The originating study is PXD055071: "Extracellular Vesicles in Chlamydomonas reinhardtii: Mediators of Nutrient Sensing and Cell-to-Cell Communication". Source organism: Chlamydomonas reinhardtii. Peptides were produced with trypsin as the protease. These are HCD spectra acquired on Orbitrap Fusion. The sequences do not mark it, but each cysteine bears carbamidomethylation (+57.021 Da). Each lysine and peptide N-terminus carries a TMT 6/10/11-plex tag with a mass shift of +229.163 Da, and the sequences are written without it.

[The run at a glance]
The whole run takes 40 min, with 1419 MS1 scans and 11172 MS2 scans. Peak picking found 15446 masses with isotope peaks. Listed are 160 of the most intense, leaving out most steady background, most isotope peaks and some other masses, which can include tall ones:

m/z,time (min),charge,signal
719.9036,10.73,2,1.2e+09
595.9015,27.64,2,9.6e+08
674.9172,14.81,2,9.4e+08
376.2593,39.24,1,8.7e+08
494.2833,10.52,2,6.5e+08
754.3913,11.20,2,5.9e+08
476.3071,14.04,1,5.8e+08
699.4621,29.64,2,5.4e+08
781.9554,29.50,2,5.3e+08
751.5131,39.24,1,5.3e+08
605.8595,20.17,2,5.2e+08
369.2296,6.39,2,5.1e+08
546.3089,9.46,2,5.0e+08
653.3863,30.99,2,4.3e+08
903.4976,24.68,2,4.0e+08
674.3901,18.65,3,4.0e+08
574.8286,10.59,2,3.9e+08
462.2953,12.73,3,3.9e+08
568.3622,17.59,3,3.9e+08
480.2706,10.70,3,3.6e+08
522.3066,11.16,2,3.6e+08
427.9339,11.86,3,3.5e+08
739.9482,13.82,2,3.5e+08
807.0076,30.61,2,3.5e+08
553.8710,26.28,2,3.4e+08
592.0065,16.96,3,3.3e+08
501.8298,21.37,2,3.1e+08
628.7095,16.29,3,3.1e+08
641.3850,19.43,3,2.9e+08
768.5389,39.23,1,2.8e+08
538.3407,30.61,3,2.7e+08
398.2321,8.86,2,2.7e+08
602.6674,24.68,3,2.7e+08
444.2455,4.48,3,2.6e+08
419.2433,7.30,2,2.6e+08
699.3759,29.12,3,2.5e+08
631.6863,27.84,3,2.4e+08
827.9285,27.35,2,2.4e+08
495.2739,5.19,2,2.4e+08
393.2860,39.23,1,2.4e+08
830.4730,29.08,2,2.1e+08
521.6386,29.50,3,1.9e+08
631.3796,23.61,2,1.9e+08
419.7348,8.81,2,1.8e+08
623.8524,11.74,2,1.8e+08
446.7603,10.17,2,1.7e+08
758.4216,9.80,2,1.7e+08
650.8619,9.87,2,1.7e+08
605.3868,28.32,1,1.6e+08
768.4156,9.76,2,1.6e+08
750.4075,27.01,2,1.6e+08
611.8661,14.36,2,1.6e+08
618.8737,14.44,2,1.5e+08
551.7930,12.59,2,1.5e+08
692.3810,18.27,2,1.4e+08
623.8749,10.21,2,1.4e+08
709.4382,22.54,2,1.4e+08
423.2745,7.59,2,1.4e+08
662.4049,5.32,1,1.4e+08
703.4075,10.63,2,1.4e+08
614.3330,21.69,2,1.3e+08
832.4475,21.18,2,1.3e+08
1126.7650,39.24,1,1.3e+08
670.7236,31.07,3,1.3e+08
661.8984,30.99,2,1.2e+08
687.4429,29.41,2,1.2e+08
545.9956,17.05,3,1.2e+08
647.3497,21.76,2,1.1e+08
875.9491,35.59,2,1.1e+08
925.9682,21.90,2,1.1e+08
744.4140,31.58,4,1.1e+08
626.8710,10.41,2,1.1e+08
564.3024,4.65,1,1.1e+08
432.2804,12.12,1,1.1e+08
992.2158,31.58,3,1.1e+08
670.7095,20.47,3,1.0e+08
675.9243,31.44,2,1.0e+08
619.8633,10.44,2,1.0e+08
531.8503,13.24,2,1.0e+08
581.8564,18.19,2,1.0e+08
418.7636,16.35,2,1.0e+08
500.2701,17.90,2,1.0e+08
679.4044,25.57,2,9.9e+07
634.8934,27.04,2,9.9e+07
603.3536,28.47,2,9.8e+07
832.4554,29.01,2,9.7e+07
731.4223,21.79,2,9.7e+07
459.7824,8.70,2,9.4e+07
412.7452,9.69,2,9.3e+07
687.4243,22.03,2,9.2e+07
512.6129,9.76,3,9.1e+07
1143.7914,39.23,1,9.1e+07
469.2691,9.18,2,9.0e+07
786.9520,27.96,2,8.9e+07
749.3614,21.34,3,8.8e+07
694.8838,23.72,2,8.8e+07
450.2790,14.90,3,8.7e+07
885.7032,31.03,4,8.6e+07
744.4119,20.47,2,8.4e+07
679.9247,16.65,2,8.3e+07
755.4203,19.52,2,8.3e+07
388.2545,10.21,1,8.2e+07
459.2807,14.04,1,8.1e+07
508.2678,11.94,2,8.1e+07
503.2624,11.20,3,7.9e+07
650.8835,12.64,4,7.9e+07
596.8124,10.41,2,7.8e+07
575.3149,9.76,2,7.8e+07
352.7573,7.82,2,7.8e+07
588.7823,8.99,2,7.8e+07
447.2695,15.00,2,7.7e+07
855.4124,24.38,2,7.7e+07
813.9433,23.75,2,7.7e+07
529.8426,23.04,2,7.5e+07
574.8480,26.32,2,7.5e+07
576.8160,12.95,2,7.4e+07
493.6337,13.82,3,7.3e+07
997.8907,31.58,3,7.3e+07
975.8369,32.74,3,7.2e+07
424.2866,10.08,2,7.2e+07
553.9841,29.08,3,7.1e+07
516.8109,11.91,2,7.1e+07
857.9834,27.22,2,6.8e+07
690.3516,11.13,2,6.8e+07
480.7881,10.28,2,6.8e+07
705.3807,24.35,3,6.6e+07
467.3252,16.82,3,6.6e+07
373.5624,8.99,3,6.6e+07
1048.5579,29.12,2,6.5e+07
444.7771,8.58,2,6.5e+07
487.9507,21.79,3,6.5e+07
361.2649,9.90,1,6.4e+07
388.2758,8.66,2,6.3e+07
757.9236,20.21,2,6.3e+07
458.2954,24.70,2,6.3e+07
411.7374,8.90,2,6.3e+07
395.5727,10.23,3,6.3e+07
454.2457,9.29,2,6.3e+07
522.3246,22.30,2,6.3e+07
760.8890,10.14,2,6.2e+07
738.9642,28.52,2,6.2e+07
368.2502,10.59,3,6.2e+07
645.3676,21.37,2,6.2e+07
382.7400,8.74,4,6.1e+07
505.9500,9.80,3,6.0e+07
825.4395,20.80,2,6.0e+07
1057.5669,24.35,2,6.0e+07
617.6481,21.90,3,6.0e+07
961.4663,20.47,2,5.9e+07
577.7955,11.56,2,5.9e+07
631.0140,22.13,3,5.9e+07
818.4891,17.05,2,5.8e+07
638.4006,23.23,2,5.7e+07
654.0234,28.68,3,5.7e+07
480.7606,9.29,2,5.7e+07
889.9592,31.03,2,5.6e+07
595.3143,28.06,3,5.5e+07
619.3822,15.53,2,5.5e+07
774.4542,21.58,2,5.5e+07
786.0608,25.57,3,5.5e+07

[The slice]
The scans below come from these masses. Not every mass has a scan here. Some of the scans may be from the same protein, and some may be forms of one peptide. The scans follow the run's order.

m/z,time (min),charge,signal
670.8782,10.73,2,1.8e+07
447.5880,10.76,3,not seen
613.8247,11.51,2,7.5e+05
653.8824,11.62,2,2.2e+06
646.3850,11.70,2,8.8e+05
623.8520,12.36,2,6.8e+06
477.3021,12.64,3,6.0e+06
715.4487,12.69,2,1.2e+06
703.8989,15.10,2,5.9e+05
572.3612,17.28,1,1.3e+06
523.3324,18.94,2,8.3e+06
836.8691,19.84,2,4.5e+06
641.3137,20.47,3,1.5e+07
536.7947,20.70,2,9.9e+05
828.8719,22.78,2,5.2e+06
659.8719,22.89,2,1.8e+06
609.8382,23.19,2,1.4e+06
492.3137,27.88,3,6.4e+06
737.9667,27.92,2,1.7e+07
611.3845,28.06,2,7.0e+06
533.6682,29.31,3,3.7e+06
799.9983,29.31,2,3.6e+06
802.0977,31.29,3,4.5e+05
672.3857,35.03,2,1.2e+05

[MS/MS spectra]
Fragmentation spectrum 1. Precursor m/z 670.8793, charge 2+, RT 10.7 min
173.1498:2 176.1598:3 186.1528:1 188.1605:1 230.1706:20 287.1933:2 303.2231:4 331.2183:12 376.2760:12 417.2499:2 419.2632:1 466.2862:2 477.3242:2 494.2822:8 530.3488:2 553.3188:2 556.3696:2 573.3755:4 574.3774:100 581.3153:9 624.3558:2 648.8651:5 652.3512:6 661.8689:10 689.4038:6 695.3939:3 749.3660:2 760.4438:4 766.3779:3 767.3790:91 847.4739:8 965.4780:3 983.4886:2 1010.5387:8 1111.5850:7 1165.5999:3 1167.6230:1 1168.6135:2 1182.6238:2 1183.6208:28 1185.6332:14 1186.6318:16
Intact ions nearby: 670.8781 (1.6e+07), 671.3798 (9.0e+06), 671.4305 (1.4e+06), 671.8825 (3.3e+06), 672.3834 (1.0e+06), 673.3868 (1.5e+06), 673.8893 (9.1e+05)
What it could be:
1. TYSADPTK: 99%
Protein: Pherophorin domain-containing protein (CHLRE_02g095150v5, A0A2K3E1Y4)
What each peak is:
y1+: 376.28
y2+: 477.32
y3+: 574.38
y4+: 689.40
y5+: 760.44
y6+: 847.47
y7+: 1010.54
b1+: 331.22
b2+: 494.28
b3+: 581.32
b4+: 652.35
b5+: 767.38
b7+: 965.48
y3-H2O+: 556.37
b5-H2O+: 749.37
a1+: 303.22
a2+: 466.29
a3+: 553.32
a4+: 624.36
p-H2O++: 661.87
cleaved tag: 230.17

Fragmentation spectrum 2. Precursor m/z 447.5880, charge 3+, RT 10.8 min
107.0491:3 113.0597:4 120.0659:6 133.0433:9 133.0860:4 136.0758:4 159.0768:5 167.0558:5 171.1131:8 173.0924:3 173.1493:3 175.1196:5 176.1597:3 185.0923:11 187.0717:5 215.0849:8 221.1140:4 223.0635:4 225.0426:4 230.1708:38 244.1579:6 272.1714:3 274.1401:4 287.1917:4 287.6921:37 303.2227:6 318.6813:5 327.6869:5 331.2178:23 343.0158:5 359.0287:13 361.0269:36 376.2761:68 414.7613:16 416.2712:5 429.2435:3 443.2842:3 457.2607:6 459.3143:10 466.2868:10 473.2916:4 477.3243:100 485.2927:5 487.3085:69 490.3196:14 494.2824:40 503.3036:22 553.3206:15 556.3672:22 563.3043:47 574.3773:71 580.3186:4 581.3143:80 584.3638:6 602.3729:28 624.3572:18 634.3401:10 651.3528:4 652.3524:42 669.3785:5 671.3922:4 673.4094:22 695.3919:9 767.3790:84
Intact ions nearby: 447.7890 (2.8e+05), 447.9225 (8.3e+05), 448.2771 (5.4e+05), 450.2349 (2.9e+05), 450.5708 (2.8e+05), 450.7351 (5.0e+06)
Same neutral mass as scan 1, in a different charge state and at about the same time. Recurring here: that scan's b1+, b2+, b3+, b4+, b5+, y1+, y2+ and y3+.
What it could be:
1. TYSADPTK: 99%
Protein: Pherophorin domain-containing protein (CHLRE_02g095150v5, A0A2K3E1Y4)
What each peak is:
y1+: 376.28
y2+: 477.32
y3+: 574.38
y3++: 287.69
b1+: 331.22
b2+: 494.28
b3+: 581.31
b4+: 652.35
b5+: 767.38
y2-H2O+: 459.31
y3-H2O+: 556.37
y4-H2O+: 671.39
b3-H2O+: 563.30
b4-H2O+: 634.34
a1+: 303.22
a2+: 466.29
a3+: 553.32
a4+: 624.36
internal SA: 159.08
internal AD: 187.07
imm. Y: 136.08
cleaved tag: 230.17

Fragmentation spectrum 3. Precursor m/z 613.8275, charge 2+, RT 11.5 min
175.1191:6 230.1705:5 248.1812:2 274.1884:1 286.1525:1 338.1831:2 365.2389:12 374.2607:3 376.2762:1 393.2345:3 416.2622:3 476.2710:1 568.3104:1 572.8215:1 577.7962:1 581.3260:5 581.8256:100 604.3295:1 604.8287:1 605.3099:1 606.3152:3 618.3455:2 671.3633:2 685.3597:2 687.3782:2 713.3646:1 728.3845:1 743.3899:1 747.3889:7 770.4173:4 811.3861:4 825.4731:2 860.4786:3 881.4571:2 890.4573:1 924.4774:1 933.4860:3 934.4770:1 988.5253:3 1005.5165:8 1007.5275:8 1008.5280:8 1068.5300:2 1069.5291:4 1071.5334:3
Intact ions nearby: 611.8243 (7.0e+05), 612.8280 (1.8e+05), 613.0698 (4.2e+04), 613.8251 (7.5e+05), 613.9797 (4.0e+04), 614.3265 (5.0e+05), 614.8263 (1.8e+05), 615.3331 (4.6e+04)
What it could be:
1. YM(+15.99)AAELQR: 90%
Protein: protein-serine/threonine phosphatase (CHLRE_09g410600v5, A8J4N7)
What each peak is:
y1+: 175.12
y3+: 416.26
y6+: 687.38
b1+: 393.23
b5+: 811.39
b6+: 924.48
y2-NH3+: 286.15
y7-CH4SO+: 770.42
b2-CH4SO+: 476.27
b4-CH4SO+: 618.35
b5-CH4SO+: 747.39
b6-CH4SO+: 860.48
b7-CH4SO+: 988.53
a1+: 365.24
p-CH4SO++: 581.83
p-NH3++: 605.31
cleaved tag: 230.17

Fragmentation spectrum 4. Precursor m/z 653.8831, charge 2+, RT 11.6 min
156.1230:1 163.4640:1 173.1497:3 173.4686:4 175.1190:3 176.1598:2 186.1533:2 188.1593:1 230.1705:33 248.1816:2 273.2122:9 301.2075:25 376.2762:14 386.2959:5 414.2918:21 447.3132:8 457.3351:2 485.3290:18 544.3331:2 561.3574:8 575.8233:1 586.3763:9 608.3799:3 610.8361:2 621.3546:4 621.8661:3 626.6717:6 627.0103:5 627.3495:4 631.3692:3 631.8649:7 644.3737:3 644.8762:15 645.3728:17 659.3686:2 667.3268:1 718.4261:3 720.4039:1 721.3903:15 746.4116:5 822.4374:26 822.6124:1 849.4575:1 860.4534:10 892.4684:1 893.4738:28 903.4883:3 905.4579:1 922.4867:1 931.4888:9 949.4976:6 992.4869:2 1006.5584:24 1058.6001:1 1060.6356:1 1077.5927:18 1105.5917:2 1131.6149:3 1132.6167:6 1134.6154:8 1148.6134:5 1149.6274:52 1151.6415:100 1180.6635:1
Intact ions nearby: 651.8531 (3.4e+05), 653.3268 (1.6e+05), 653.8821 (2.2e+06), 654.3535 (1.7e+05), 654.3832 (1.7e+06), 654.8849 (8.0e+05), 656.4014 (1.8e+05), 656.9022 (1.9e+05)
What it could be:
1. ALATCNAK: 99%
Protein: AAA+ ATPase domain-containing protein (CHLRE_17g747247v5, A0A2K3CS49)
What each peak is:
y1+: 376.28
y2+: 447.31
y3+: 561.36
y4+: 721.39
y5+: 822.44
y6+: 893.47
y7+: 1006.56
b1+: 301.21
b2+: 414.29
b3+: 485.33
b4+: 586.38
b5+: 746.41
b6+: 860.45
b7+: 931.49
y3-NH3+: 544.33
a1+: 273.21
a2+: 386.30
a3+: 457.34
a7+: 903.49
p-H2O++: 644.88
p-NH3++: 645.37
cleaved tag: 230.17

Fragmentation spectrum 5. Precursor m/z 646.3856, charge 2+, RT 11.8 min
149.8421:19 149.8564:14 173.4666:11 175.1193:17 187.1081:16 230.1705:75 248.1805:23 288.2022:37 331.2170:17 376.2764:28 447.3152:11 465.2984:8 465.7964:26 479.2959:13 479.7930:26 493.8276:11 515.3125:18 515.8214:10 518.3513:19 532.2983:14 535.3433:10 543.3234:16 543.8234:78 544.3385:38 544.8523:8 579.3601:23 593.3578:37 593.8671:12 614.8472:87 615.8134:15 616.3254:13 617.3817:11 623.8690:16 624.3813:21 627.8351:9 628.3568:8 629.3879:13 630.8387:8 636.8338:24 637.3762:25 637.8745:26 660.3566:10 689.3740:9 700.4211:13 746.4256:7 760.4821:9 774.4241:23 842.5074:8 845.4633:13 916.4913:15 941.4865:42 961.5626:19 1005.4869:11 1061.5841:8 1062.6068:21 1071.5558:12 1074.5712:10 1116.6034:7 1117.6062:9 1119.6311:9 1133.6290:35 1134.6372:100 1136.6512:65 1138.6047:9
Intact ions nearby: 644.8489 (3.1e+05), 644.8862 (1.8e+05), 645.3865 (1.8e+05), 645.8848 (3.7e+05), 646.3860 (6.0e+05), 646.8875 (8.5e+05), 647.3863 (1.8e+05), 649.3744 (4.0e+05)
What it could be:
1. TSNIEAAK: 98%
Protein: T-complex protein 1 subunit delta (CHLRE_05g234639v5, A0A2K3DSK9)
What each peak is:
y1+: 376.28
y2+: 447.32
y3+: 518.35
y5+: 760.48
y7+: 961.56
b1+: 331.22
b3+: 532.30
b5+: 774.42
b6+: 845.46
b7+: 916.49
y4-H2O+: 629.39
b4-NH3+: 628.36
a5+: 746.43
p-H2O++: 637.38
p-NH3++: 637.87
cleaved tag: 230.17

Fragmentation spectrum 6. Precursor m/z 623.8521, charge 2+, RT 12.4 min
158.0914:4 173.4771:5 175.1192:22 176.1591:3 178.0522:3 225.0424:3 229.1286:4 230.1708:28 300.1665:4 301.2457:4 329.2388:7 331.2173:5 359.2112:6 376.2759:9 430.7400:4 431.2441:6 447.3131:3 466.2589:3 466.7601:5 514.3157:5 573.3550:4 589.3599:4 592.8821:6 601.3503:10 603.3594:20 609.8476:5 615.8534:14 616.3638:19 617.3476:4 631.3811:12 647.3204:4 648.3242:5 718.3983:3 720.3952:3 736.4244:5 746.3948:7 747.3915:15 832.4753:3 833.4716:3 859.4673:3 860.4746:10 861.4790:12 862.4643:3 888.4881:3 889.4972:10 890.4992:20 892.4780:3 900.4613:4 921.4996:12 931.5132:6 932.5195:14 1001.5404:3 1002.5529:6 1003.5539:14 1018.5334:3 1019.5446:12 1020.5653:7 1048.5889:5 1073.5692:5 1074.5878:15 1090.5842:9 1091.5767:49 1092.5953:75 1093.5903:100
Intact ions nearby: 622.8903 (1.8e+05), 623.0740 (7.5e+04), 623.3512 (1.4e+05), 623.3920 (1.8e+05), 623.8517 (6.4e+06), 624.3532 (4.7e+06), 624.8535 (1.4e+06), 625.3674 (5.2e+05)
What it could be:
1. EGGSSVLAAAR: 90%
Protein: AAA+ ATPase domain-containing protein (CHLRE_17g747247v5, A0A2K3CS49)
What each peak is:
y1+: 175.12
y10+: 888.49
b1+: 359.21
b5+: 647.32
b6+: 746.39
b7+: 859.47
b9+: 1001.54
y1-NH3+: 158.09
y2-NH3+: 229.13
y3-NH3+: 300.17
a1+: 331.22
cleaved tag: 230.17

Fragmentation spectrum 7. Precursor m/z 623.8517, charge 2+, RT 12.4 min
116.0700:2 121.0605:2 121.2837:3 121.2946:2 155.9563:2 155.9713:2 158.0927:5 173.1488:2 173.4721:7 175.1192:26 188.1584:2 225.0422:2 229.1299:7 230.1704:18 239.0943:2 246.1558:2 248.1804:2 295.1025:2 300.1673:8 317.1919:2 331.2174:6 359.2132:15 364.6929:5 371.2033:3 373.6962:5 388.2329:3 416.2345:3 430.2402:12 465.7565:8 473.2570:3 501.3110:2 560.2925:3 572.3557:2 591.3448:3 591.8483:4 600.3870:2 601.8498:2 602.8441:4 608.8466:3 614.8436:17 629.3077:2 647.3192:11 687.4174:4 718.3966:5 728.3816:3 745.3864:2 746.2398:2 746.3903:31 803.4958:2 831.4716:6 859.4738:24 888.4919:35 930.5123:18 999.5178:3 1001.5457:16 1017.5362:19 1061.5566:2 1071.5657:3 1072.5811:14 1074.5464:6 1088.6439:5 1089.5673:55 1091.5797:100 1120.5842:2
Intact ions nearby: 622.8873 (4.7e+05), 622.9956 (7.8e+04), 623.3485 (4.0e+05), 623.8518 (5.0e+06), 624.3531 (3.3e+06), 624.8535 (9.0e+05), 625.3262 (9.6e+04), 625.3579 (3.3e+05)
The same precursor as scan 6 and at about the same time. Shared peaks include scan 6's b1+, b5+, b6+, b7+, b9+, y1+ and y10+.
What it could be:
1. EGGSSVLAAAR: 99%
Protein: AAA+ ATPase domain-containing protein (CHLRE_17g747247v5, A0A2K3CS49)
What each peak is:
y1+: 175.12
y2+: 246.16
y3+: 317.19
y4+: 388.23
y5+: 501.31
y6+: 600.39
y7+: 687.42
y9+: 831.47
y10+: 888.49
b1+: 359.21
b2+: 416.23
b3+: 473.26
b4+: 560.29
b5+: 647.32
b6+: 746.39
b7+: 859.47
b8+: 930.51
b9+: 1001.55
b10+: 1072.58
y1-NH3+: 158.09
y2-NH3+: 229.13
y3-NH3+: 300.17
y4-NH3+: 371.20
b5-H2O+: 629.31
b6-H2O+: 728.38
a1+: 331.22
a6+: 718.40
p-H2O++: 614.84
cleaved tag: 230.17

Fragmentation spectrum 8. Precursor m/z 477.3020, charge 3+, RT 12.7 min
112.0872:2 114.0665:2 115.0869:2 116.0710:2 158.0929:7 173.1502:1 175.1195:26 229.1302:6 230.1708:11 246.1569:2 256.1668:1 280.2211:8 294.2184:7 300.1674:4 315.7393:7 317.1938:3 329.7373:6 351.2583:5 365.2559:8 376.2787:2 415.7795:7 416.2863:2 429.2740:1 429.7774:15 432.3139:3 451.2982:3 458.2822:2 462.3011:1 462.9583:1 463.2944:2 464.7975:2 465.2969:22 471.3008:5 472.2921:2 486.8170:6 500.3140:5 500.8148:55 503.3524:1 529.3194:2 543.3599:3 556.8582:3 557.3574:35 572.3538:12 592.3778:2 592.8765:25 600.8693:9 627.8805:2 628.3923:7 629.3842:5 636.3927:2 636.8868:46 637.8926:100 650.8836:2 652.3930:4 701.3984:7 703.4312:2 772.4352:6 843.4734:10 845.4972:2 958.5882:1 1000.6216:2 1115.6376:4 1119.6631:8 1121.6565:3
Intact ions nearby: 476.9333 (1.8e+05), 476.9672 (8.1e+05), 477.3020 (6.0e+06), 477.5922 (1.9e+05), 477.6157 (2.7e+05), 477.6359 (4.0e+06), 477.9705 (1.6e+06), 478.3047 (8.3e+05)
What it could be:
1. KAAEAALAAR: 99%
Protein: AAA+ ATPase domain-containing protein (CHLRE_17g747247v5, A0A2K3CS49)
What each peak is:
y1+: 175.12
y2+: 246.16
y3+: 317.19
y6+: 572.35
y7+: 701.40
y8+: 772.44
y9+: 843.47
b1++: 294.22
b2++: 329.74
b3++: 365.26
b4++: 429.78
b5++: 465.30
b6+: 1000.62
b6++: 500.81
b7++: 557.36
b8++: 592.88
b9++: 628.39
y1-NH3+: 158.09
y2-NH3+: 229.13
y3-NH3+: 300.17
p-H2O+++: 471.30
internal AAL: 256.17
imm. R-NH3: 112.09
cleaved tag: 230.17

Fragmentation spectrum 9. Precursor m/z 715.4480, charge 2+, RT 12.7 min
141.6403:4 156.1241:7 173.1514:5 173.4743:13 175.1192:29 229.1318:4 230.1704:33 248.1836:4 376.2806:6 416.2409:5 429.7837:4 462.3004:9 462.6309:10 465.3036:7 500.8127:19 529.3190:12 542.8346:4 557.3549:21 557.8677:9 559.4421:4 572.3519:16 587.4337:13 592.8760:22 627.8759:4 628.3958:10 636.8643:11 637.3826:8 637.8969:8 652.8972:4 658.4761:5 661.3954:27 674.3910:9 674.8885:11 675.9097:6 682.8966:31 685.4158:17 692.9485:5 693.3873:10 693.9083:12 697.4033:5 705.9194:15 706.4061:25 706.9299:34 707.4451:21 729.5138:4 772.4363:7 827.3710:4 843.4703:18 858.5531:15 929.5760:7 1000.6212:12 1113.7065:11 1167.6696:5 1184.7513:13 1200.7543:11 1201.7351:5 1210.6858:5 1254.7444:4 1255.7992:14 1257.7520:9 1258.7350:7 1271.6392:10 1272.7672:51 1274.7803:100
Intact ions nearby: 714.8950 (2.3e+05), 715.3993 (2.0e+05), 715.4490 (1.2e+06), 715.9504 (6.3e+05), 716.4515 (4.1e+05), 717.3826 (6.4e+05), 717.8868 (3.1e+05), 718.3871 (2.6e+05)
The same neutral mass as scan 8, at another charge and at about the same time. The peaks in common include scan 8's b6++, b7++, b8++, b9++, y1+, y6+, y8+ and y9+.
What it could be:
1. KAAEAALAAR: 99%
Protein: AAA+ ATPase domain-containing protein (CHLRE_17g747247v5, A0A2K3CS49)
What each peak is:
y1+: 175.12
y6+: 572.35
y8+: 772.44
y9+: 843.47
b1+: 587.43
b2+: 658.48
b3+: 729.51
b4+: 858.55
b5+: 929.58
b5++: 465.30
b6+: 1000.62
b6++: 500.81
b7+: 1113.71
b7++: 557.35
b8+: 1184.75
b8++: 592.88
b9+: 1255.80
b9++: 628.40
y2-NH3+: 229.13
a1+: 559.44
p-NH3++: 706.93
cleaved tag: 230.17

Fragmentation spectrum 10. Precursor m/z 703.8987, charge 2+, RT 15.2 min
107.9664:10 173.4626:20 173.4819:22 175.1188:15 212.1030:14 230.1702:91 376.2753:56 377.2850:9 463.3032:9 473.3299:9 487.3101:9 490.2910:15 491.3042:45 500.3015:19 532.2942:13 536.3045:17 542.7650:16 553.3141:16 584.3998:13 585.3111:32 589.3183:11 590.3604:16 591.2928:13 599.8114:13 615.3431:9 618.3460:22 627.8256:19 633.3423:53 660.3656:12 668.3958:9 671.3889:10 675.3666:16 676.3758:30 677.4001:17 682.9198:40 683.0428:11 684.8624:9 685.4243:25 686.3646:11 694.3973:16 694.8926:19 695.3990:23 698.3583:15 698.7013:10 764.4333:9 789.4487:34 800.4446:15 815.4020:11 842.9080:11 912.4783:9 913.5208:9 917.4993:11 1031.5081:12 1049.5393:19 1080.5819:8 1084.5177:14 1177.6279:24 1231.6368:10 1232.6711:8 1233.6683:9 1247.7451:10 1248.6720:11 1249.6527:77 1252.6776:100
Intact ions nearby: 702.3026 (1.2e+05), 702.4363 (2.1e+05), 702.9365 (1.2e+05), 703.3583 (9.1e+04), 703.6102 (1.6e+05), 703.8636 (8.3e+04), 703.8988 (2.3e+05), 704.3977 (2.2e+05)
What it could be:
1. PYQGPVCK: 99%
Protein: Pherophorin domain-containing protein (CHLRE_02g095150v5, A0A2K3E1Y4)
What each peak is:
y1+: 376.28
y2+: 536.30
y5+: 789.45
y6+: 917.50
y7+: 1080.58
b2+: 490.29
b3+: 618.35
b4+: 675.37
b7+: 1031.51
a3+: 590.36
p-H2O++: 694.89
cleaved tag: 230.17
p-H2O++ iso1: 695.40

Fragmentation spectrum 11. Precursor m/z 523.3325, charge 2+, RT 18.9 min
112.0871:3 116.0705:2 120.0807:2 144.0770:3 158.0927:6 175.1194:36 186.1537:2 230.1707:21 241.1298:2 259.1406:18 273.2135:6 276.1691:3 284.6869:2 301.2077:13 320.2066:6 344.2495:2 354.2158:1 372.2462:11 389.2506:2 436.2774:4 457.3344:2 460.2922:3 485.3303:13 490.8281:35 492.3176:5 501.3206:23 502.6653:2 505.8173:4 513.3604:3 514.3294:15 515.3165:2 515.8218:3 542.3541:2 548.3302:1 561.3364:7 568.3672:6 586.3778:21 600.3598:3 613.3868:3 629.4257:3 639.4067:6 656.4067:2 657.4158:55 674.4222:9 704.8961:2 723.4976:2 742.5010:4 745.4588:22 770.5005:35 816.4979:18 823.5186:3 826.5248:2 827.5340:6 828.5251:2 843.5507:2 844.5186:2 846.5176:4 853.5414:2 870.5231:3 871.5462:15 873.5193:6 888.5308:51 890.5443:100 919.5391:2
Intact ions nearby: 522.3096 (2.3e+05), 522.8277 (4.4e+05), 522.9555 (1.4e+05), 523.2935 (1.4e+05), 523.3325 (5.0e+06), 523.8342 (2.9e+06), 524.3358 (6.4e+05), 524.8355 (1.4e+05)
What it could be:
1. AALTALTR: 99%
Protein: AAA+ ATPase domain-containing protein (CHLRE_17g747247v5, A0A2K3CS49)
What each peak is:
y1+: 175.12
y2+: 276.17
y3+: 389.25
y4+: 460.29
y5+: 561.34
y6+: 674.42
y7+: 745.46
b1+: 301.21
b2+: 372.25
b3+: 485.33
b4+: 586.38
b5+: 657.42
b6+: 770.50
b7+: 871.55
y1-NH3+: 158.09
y2-NH3+: 259.14
y6-H2O+: 656.41
b4-H2O+: 568.37
b5-H2O+: 639.41
b7-H2O+: 853.54
a1+: 273.21
a2+: 344.25
a3+: 457.33
a6+: 742.50
a7+: 843.55
p-H2O++: 514.33
imm. R-NH3: 112.09
cleaved tag: 230.17

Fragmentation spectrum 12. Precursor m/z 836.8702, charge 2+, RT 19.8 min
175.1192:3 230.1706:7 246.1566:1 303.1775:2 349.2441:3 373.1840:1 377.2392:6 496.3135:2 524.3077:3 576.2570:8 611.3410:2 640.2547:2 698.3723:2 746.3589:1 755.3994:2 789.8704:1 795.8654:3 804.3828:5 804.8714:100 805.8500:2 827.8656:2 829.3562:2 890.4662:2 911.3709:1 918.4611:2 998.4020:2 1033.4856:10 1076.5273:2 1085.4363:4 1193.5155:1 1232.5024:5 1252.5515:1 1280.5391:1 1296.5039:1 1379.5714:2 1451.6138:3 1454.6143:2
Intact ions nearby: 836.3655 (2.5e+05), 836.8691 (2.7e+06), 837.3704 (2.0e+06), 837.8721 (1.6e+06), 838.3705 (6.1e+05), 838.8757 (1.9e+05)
What it could be:
1. FFSSGYDCSM(+15.99)AR: 99%
Protein: Pherophorin domain-containing protein (CHLRE_02g095150v5, A0A2K3E1Y4)
What each peak is:
y1+: 175.12
y2+: 246.16
y5+: 640.25
y11+: 1296.50
b1+: 377.24
b2+: 524.31
b3+: 611.34
b4+: 698.37
b5+: 755.40
b6+: 918.46
b7+: 1033.49
b8+: 1193.52
b9+: 1280.54
y5-CH4SO+: 576.26
y8-CH4SO+: 911.37
y9-CH4SO+: 998.40
y10-CH4SO+: 1085.44
y11-CH4SO+: 1232.50
a1+: 349.24
a2+: 496.31
a6+: 890.47
a9+: 1252.55
p-CH4SO++: 804.87
p-H2O++: 827.87
cleaved tag: 230.17

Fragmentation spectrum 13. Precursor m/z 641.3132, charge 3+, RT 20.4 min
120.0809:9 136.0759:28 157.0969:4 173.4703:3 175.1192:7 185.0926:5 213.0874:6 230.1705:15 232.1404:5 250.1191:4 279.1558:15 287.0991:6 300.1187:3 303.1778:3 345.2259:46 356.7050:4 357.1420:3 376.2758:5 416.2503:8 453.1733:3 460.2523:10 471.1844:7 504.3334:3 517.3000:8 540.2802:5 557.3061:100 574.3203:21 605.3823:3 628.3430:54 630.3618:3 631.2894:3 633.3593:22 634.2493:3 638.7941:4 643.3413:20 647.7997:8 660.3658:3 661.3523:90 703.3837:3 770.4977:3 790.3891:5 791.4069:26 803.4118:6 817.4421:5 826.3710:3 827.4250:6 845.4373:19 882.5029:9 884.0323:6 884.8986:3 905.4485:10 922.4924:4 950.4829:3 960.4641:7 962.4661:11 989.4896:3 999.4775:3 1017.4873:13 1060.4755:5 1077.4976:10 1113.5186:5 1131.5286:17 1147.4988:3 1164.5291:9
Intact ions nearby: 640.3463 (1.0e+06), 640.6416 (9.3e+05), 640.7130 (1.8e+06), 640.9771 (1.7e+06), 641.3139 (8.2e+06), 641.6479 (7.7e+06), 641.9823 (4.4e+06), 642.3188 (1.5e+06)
What it could be: no confident match

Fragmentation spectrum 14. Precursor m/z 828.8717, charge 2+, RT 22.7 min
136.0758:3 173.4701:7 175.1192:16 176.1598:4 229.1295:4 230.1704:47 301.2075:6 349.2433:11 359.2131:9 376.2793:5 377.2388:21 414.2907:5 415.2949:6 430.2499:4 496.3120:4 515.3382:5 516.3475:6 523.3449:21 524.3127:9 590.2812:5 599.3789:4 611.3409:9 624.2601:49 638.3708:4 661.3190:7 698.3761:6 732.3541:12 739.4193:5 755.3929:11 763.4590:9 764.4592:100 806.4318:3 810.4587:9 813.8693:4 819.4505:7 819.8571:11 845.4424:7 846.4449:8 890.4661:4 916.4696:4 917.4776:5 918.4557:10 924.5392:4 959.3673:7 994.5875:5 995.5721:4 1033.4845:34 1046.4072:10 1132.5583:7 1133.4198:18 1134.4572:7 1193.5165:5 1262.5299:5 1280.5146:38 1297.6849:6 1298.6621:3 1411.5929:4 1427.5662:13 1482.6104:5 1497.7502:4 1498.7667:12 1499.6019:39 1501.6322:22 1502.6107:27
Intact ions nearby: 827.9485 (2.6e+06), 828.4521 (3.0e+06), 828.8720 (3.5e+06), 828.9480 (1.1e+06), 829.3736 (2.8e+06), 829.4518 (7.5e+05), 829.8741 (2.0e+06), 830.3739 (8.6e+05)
Relative to scan 12, the neutral mass is about 16.00 Da lighter. The peaks in common include scan 12's b2+, b3+, b4+, b5+, b6+, b7+, b8+ and y1+. Moved by the same mass: scan 12's y5+ to 624.26, y11+ to 1280.51.
What it could be:
1. FFSSGYDCSMAR: 99%
Protein: Pherophorin domain-containing protein (CHLRE_02g095150v5, A0A2K3E1Y4)
What each peak is:
y1+: 175.12
y5+: 624.26
y8+: 959.37
y9+: 1046.41
y11+: 1280.51
b1+: 377.24
b2+: 524.31
b3+: 611.34
b4+: 698.38
b5+: 755.39
b6+: 918.46
b7+: 1033.48
b8+: 1193.52
b10+: 1411.59
b11+: 1482.61
y2-NH3+: 229.13
b9-H2O+: 1262.53
a1+: 349.24
a2+: 496.31
a6+: 890.47
p-H2O++: 819.86
imm. Y: 136.08
cleaved tag: 230.17

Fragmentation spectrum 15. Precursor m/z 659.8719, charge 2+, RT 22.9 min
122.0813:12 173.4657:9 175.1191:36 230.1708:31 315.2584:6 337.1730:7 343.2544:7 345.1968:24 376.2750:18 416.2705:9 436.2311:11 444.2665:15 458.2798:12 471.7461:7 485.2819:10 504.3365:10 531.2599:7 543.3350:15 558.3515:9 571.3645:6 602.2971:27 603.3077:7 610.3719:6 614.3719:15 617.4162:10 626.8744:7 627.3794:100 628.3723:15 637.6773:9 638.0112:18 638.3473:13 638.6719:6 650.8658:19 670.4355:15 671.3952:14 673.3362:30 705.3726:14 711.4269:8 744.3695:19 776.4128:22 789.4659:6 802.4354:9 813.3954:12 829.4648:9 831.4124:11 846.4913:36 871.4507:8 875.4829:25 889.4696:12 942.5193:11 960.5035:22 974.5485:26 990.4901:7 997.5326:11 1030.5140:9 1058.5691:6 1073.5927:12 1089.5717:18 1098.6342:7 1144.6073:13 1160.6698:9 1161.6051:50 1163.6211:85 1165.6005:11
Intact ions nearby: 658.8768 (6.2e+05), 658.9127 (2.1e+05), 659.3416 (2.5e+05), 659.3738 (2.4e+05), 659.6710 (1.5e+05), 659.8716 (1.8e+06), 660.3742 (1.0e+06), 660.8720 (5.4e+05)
What it could be:
1. DVVAGMSALAR: 99%
Protein: AAA+ ATPase domain-containing protein (CHLRE_17g747247v5, A0A2K3CS49)
What each peak is:
y1+: 175.12
y7+: 705.37
y8+: 776.41
y9+: 875.48
y10+: 974.55
b1+: 345.20
b2+: 444.27
b3+: 543.34
b4+: 614.37
b5+: 671.40
b6+: 802.44
b7+: 889.47
b8+: 960.50
b9+: 1073.59
b7-H2O+: 871.45
a2+: 416.27
p-H2O++: 650.87
cleaved tag: 230.17

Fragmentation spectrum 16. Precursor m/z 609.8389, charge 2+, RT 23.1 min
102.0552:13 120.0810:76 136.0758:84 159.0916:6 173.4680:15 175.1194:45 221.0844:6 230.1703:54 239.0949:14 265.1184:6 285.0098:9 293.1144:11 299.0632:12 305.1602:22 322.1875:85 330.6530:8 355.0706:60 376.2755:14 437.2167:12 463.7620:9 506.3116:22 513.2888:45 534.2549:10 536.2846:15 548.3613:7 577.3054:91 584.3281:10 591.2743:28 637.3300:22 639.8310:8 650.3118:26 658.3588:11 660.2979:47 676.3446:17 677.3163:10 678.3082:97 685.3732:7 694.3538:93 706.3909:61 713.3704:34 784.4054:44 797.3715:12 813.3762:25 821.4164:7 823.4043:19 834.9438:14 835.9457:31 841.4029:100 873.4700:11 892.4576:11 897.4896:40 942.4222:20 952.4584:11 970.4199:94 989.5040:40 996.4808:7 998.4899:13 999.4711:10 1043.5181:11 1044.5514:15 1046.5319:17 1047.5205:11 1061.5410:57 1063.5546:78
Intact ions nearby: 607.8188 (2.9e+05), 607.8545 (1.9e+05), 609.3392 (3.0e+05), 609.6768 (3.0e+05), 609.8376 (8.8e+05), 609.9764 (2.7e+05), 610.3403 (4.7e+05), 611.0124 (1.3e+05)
What it could be:
1. PADAEALFR: 99%
Protein: AAA+ ATPase domain-containing protein (CHLRE_17g747247v5, A0A2K3CS49)
What each peak is:
y1+: 175.12
y2+: 322.19
y4+: 506.31
y6+: 706.39
y7+: 821.42
y8+: 892.46
b3+: 513.29
b4+: 584.33
b5+: 713.37
b6+: 784.41
b7+: 897.49
b8+: 1044.55
y2-NH3+: 305.16
a5+: 685.37
imm. E: 102.06
imm. F: 120.08
cleaved tag: 230.17

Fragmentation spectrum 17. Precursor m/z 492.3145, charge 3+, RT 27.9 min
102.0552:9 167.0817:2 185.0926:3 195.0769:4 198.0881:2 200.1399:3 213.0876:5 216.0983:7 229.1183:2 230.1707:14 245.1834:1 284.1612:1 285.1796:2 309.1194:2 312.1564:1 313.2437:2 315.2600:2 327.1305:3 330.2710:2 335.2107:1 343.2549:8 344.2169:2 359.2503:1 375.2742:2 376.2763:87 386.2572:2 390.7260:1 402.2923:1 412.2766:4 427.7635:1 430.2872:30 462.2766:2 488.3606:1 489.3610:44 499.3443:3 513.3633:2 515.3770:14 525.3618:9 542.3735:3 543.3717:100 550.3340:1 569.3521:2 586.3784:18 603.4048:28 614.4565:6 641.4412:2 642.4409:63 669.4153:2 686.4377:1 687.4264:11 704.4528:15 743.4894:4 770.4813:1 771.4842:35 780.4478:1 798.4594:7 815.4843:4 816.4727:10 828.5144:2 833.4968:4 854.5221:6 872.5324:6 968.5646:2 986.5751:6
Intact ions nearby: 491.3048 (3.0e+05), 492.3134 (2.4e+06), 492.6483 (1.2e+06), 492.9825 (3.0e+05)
What it could be:
1. LSLVETNLK: 99%
Protein: Uncharacterized protein (CHLRE_12g488450v5, A8ILD5)
What each peak is:
y1+: 376.28
y2+: 489.36
y2++: 245.18
y3+: 603.40
y4+: 704.45
y5+: 833.50
b1+: 343.25
b2+: 430.29
b3+: 543.37
b4+: 642.44
b5+: 771.48
b6+: 872.53
b7+: 986.58
y1-NH3+: 359.25
y3-NH3+: 586.38
y4-H2O+: 686.44
y4-NH3+: 687.43
y4-NH3++: 344.22
y5-H2O+: 815.48
y5-NH3+: 816.47
b2-H2O+: 412.28
b3-H2O+: 525.36
b6-H2O+: 854.52
b7-H2O+: 968.56
a1+: 315.26
a2+: 402.29
a3+: 515.38
a5+: 743.49
internal TN-H2O: 198.09
internal TN: 216.10
internal VE: 229.12
imm. E: 102.06
cleaved tag: 230.17

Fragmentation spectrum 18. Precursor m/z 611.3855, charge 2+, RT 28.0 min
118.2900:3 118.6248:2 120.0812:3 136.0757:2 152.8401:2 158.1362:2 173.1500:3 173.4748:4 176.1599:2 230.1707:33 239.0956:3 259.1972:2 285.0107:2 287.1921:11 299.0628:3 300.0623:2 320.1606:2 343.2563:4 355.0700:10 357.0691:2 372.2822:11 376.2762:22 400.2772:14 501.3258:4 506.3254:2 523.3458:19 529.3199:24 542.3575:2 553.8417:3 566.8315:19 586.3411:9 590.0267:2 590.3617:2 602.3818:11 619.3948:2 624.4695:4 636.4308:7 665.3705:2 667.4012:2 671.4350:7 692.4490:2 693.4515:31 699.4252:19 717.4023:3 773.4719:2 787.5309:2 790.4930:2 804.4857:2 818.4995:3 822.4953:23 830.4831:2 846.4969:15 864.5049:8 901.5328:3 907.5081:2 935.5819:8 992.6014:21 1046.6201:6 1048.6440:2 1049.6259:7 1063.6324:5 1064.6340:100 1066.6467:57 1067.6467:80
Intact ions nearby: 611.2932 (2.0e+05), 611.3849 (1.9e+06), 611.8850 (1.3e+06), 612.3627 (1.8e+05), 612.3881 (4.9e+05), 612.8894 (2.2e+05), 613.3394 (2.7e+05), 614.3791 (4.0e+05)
What it could be:
1. GIEGLFK: 99%
Protein: Dihydrolipoyl dehydrogenase (CHLRE_18g749847v5, A8J1T4)
What each peak is:
y1+: 376.28
y2+: 523.35
y3+: 636.43
y4+: 693.45
y5+: 822.50
y6+: 935.58
b1+: 287.19
b2+: 400.28
b3+: 529.32
b4+: 586.34
b5+: 699.43
b6+: 846.50
y5-H2O+: 804.49
a1+: 259.20
a2+: 372.28
a3+: 501.33
a5+: 671.44
a6+: 818.50
p-H2O++: 602.38
imm. F: 120.08
cleaved tag: 230.17

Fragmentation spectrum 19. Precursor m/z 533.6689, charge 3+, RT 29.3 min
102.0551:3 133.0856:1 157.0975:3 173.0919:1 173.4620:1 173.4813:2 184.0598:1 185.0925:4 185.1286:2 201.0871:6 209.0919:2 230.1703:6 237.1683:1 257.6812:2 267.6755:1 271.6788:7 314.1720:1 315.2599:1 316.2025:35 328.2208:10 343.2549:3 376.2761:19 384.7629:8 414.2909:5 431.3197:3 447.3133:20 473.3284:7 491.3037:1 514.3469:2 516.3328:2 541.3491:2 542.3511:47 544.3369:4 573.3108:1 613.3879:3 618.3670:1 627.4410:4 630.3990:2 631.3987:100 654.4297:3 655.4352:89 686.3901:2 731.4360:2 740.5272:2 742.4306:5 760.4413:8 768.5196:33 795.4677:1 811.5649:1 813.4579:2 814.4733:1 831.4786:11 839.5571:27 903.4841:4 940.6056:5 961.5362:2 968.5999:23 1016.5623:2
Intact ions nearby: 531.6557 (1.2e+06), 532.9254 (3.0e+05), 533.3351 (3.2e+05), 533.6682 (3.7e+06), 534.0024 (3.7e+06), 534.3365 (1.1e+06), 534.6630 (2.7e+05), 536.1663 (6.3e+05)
What it could be:
1. LAQLLAEPSAK: 99%
Protein: AAA+ ATPase domain-containing protein (CHLRE_17g747247v5, A0A2K3CS49)
What each peak is:
y1+: 376.28
y2+: 447.31
y3++: 267.68
y4+: 631.40
y4++: 316.20
y5+: 760.44
y6+: 831.48
b1+: 343.25
b2+: 414.29
b3+: 542.35
b4+: 655.44
b5+: 768.52
b6+: 839.56
b7+: 968.60
y3-H2O+: 516.33
y4-H2O+: 613.39
y5-H2O+: 742.43
a1+: 315.26
a4+: 627.44
a5+: 740.53
a6+: 811.56
a7+: 940.61
internal PS-CO: 157.10
internal AE-CO: 173.09
internal PS: 185.09
internal LA: 185.13
internal AE: 201.09
internal LAE: 314.17
imm. E: 102.06
cleaved tag: 230.17

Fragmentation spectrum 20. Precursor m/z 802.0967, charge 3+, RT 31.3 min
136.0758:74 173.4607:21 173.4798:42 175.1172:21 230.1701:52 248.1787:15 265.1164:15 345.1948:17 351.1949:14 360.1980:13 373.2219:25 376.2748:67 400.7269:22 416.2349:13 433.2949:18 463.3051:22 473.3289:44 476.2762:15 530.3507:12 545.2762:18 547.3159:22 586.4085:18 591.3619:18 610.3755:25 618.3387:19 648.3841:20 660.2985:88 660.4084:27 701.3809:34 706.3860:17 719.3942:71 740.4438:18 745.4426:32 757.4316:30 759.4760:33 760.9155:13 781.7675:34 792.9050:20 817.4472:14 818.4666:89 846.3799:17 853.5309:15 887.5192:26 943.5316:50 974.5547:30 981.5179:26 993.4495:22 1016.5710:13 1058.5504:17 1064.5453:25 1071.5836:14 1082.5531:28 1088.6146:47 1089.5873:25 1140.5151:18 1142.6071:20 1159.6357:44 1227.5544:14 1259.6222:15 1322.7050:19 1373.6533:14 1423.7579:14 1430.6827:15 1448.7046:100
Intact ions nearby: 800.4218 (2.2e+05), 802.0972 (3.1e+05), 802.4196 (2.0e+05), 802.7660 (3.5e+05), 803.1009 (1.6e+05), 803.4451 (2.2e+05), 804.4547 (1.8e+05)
What it could be:
1. AGPYTVYTYANSQVIASTLR: 99%
Protein: Uncharacterized protein (CHLRE_12g488450v5, A8ILD5)
What each peak is:
y1+: 175.12
y4+: 476.28
y5+: 547.32
y6+: 660.41
y7+: 759.48
y8+: 887.52
y9+: 974.55
y10+: 1088.61
y11+: 1159.64
y12+: 1322.71
y13+: 1423.76
b4+: 618.34
b5+: 719.39
b6+: 818.47
b7+: 981.52
b8+: 1082.55
b11+: 1430.68
y10-NH3+: 1071.58
y11-NH3+: 1142.61
b5-H2O+: 701.38
b8-H2O+: 1064.55
imm. Y: 136.08
cleaved tag: 230.17

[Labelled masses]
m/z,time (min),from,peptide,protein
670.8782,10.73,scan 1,TYSADPTK,Pherophorin domain-containing protein (A0A2K3E1Y4)
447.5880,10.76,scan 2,TYSADPTK,Pherophorin domain-containing protein (A0A2K3E1Y4)
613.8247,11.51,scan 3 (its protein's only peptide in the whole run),YM(+15.99)AAELQR,protein-serine/threonine phosphatase (A8J4N7) (rests on one peptide)
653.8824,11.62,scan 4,ALATCNAK,AAA+ ATPase domain-containing protein (A0A2K3CS49)
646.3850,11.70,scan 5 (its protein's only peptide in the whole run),TSNIEAAK,T-complex protein 1 subunit delta (A0A2K3DSK9) (rests on one peptide)
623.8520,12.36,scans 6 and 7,EGGSSVLAAAR,AAA+ ATPase domain-containing protein (A0A2K3CS49)
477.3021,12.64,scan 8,KAAEAALAAR,AAA+ ATPase domain-containing protein (A0A2K3CS49)
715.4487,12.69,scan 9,KAAEAALAAR,AAA+ ATPase domain-containing protein (A0A2K3CS49)
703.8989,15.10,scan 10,PYQGPVCK,Pherophorin domain-containing protein (A0A2K3E1Y4)
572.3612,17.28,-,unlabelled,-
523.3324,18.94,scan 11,AALTALTR,AAA+ ATPase domain-containing protein (A0A2K3CS49)
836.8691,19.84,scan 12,FFSSGYDCSM(+15.99)AR,Pherophorin domain-containing protein (A0A2K3E1Y4)
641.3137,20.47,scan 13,unlabelled,-
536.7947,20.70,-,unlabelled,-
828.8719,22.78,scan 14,FFSSGYDCSMAR,Pherophorin domain-containing protein (A0A2K3E1Y4)
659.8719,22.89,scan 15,DVVAGMSALAR,AAA+ ATPase domain-containing protein (A0A2K3CS49)
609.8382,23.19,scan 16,PADAEALFR,AAA+ ATPase domain-containing protein (A0A2K3CS49)
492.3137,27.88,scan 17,LSLVETNLK,Uncharacterized protein (A8ILD5)
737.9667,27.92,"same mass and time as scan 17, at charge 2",LSLVETNLK,Uncharacterized protein (A8ILD5)
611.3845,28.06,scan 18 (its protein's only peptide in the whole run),GIEGLFK,Dihydrolipoyl dehydrogenase (A8J1T4) (rests on one peptide)
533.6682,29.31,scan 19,LAQLLAEPSAK,AAA+ ATPase domain-containing protein (A0A2K3CS49)
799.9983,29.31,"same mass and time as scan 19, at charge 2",LAQLLAEPSAK,AAA+ ATPase domain-containing protein (A0A2K3CS49)
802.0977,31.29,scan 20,AGPYTVYTYANSQVIASTLR,Uncharacterized protein (A8ILD5)
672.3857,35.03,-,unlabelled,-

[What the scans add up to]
- Scans 1, 2, 10, 12 and 14: 3 peptides of Pherophorin domain-containing protein (CHLRE_02g095150v5, A0A2K3E1Y4). These scans cover residues 126-133, 377-388 and 756-763 of its 1094 residues.
- Scans 4, 6, 7, 8, 9, 11, 15, 16 and 19: 7 peptides of AAA+ ATPase domain-containing protein (CHLRE_17g747247v5, A0A2K3CS49). These scans cover residues 294-304, 489-499, 891-898, 963-973, 1403-1412, 1599-1607 and 1781-1788 of its 1846 residues.
- Scans 17 and 20: 2 peptides of Uncharacterized protein (CHLRE_12g488450v5, A8ILD5). These scans cover residues 32-60 of its 474 residues.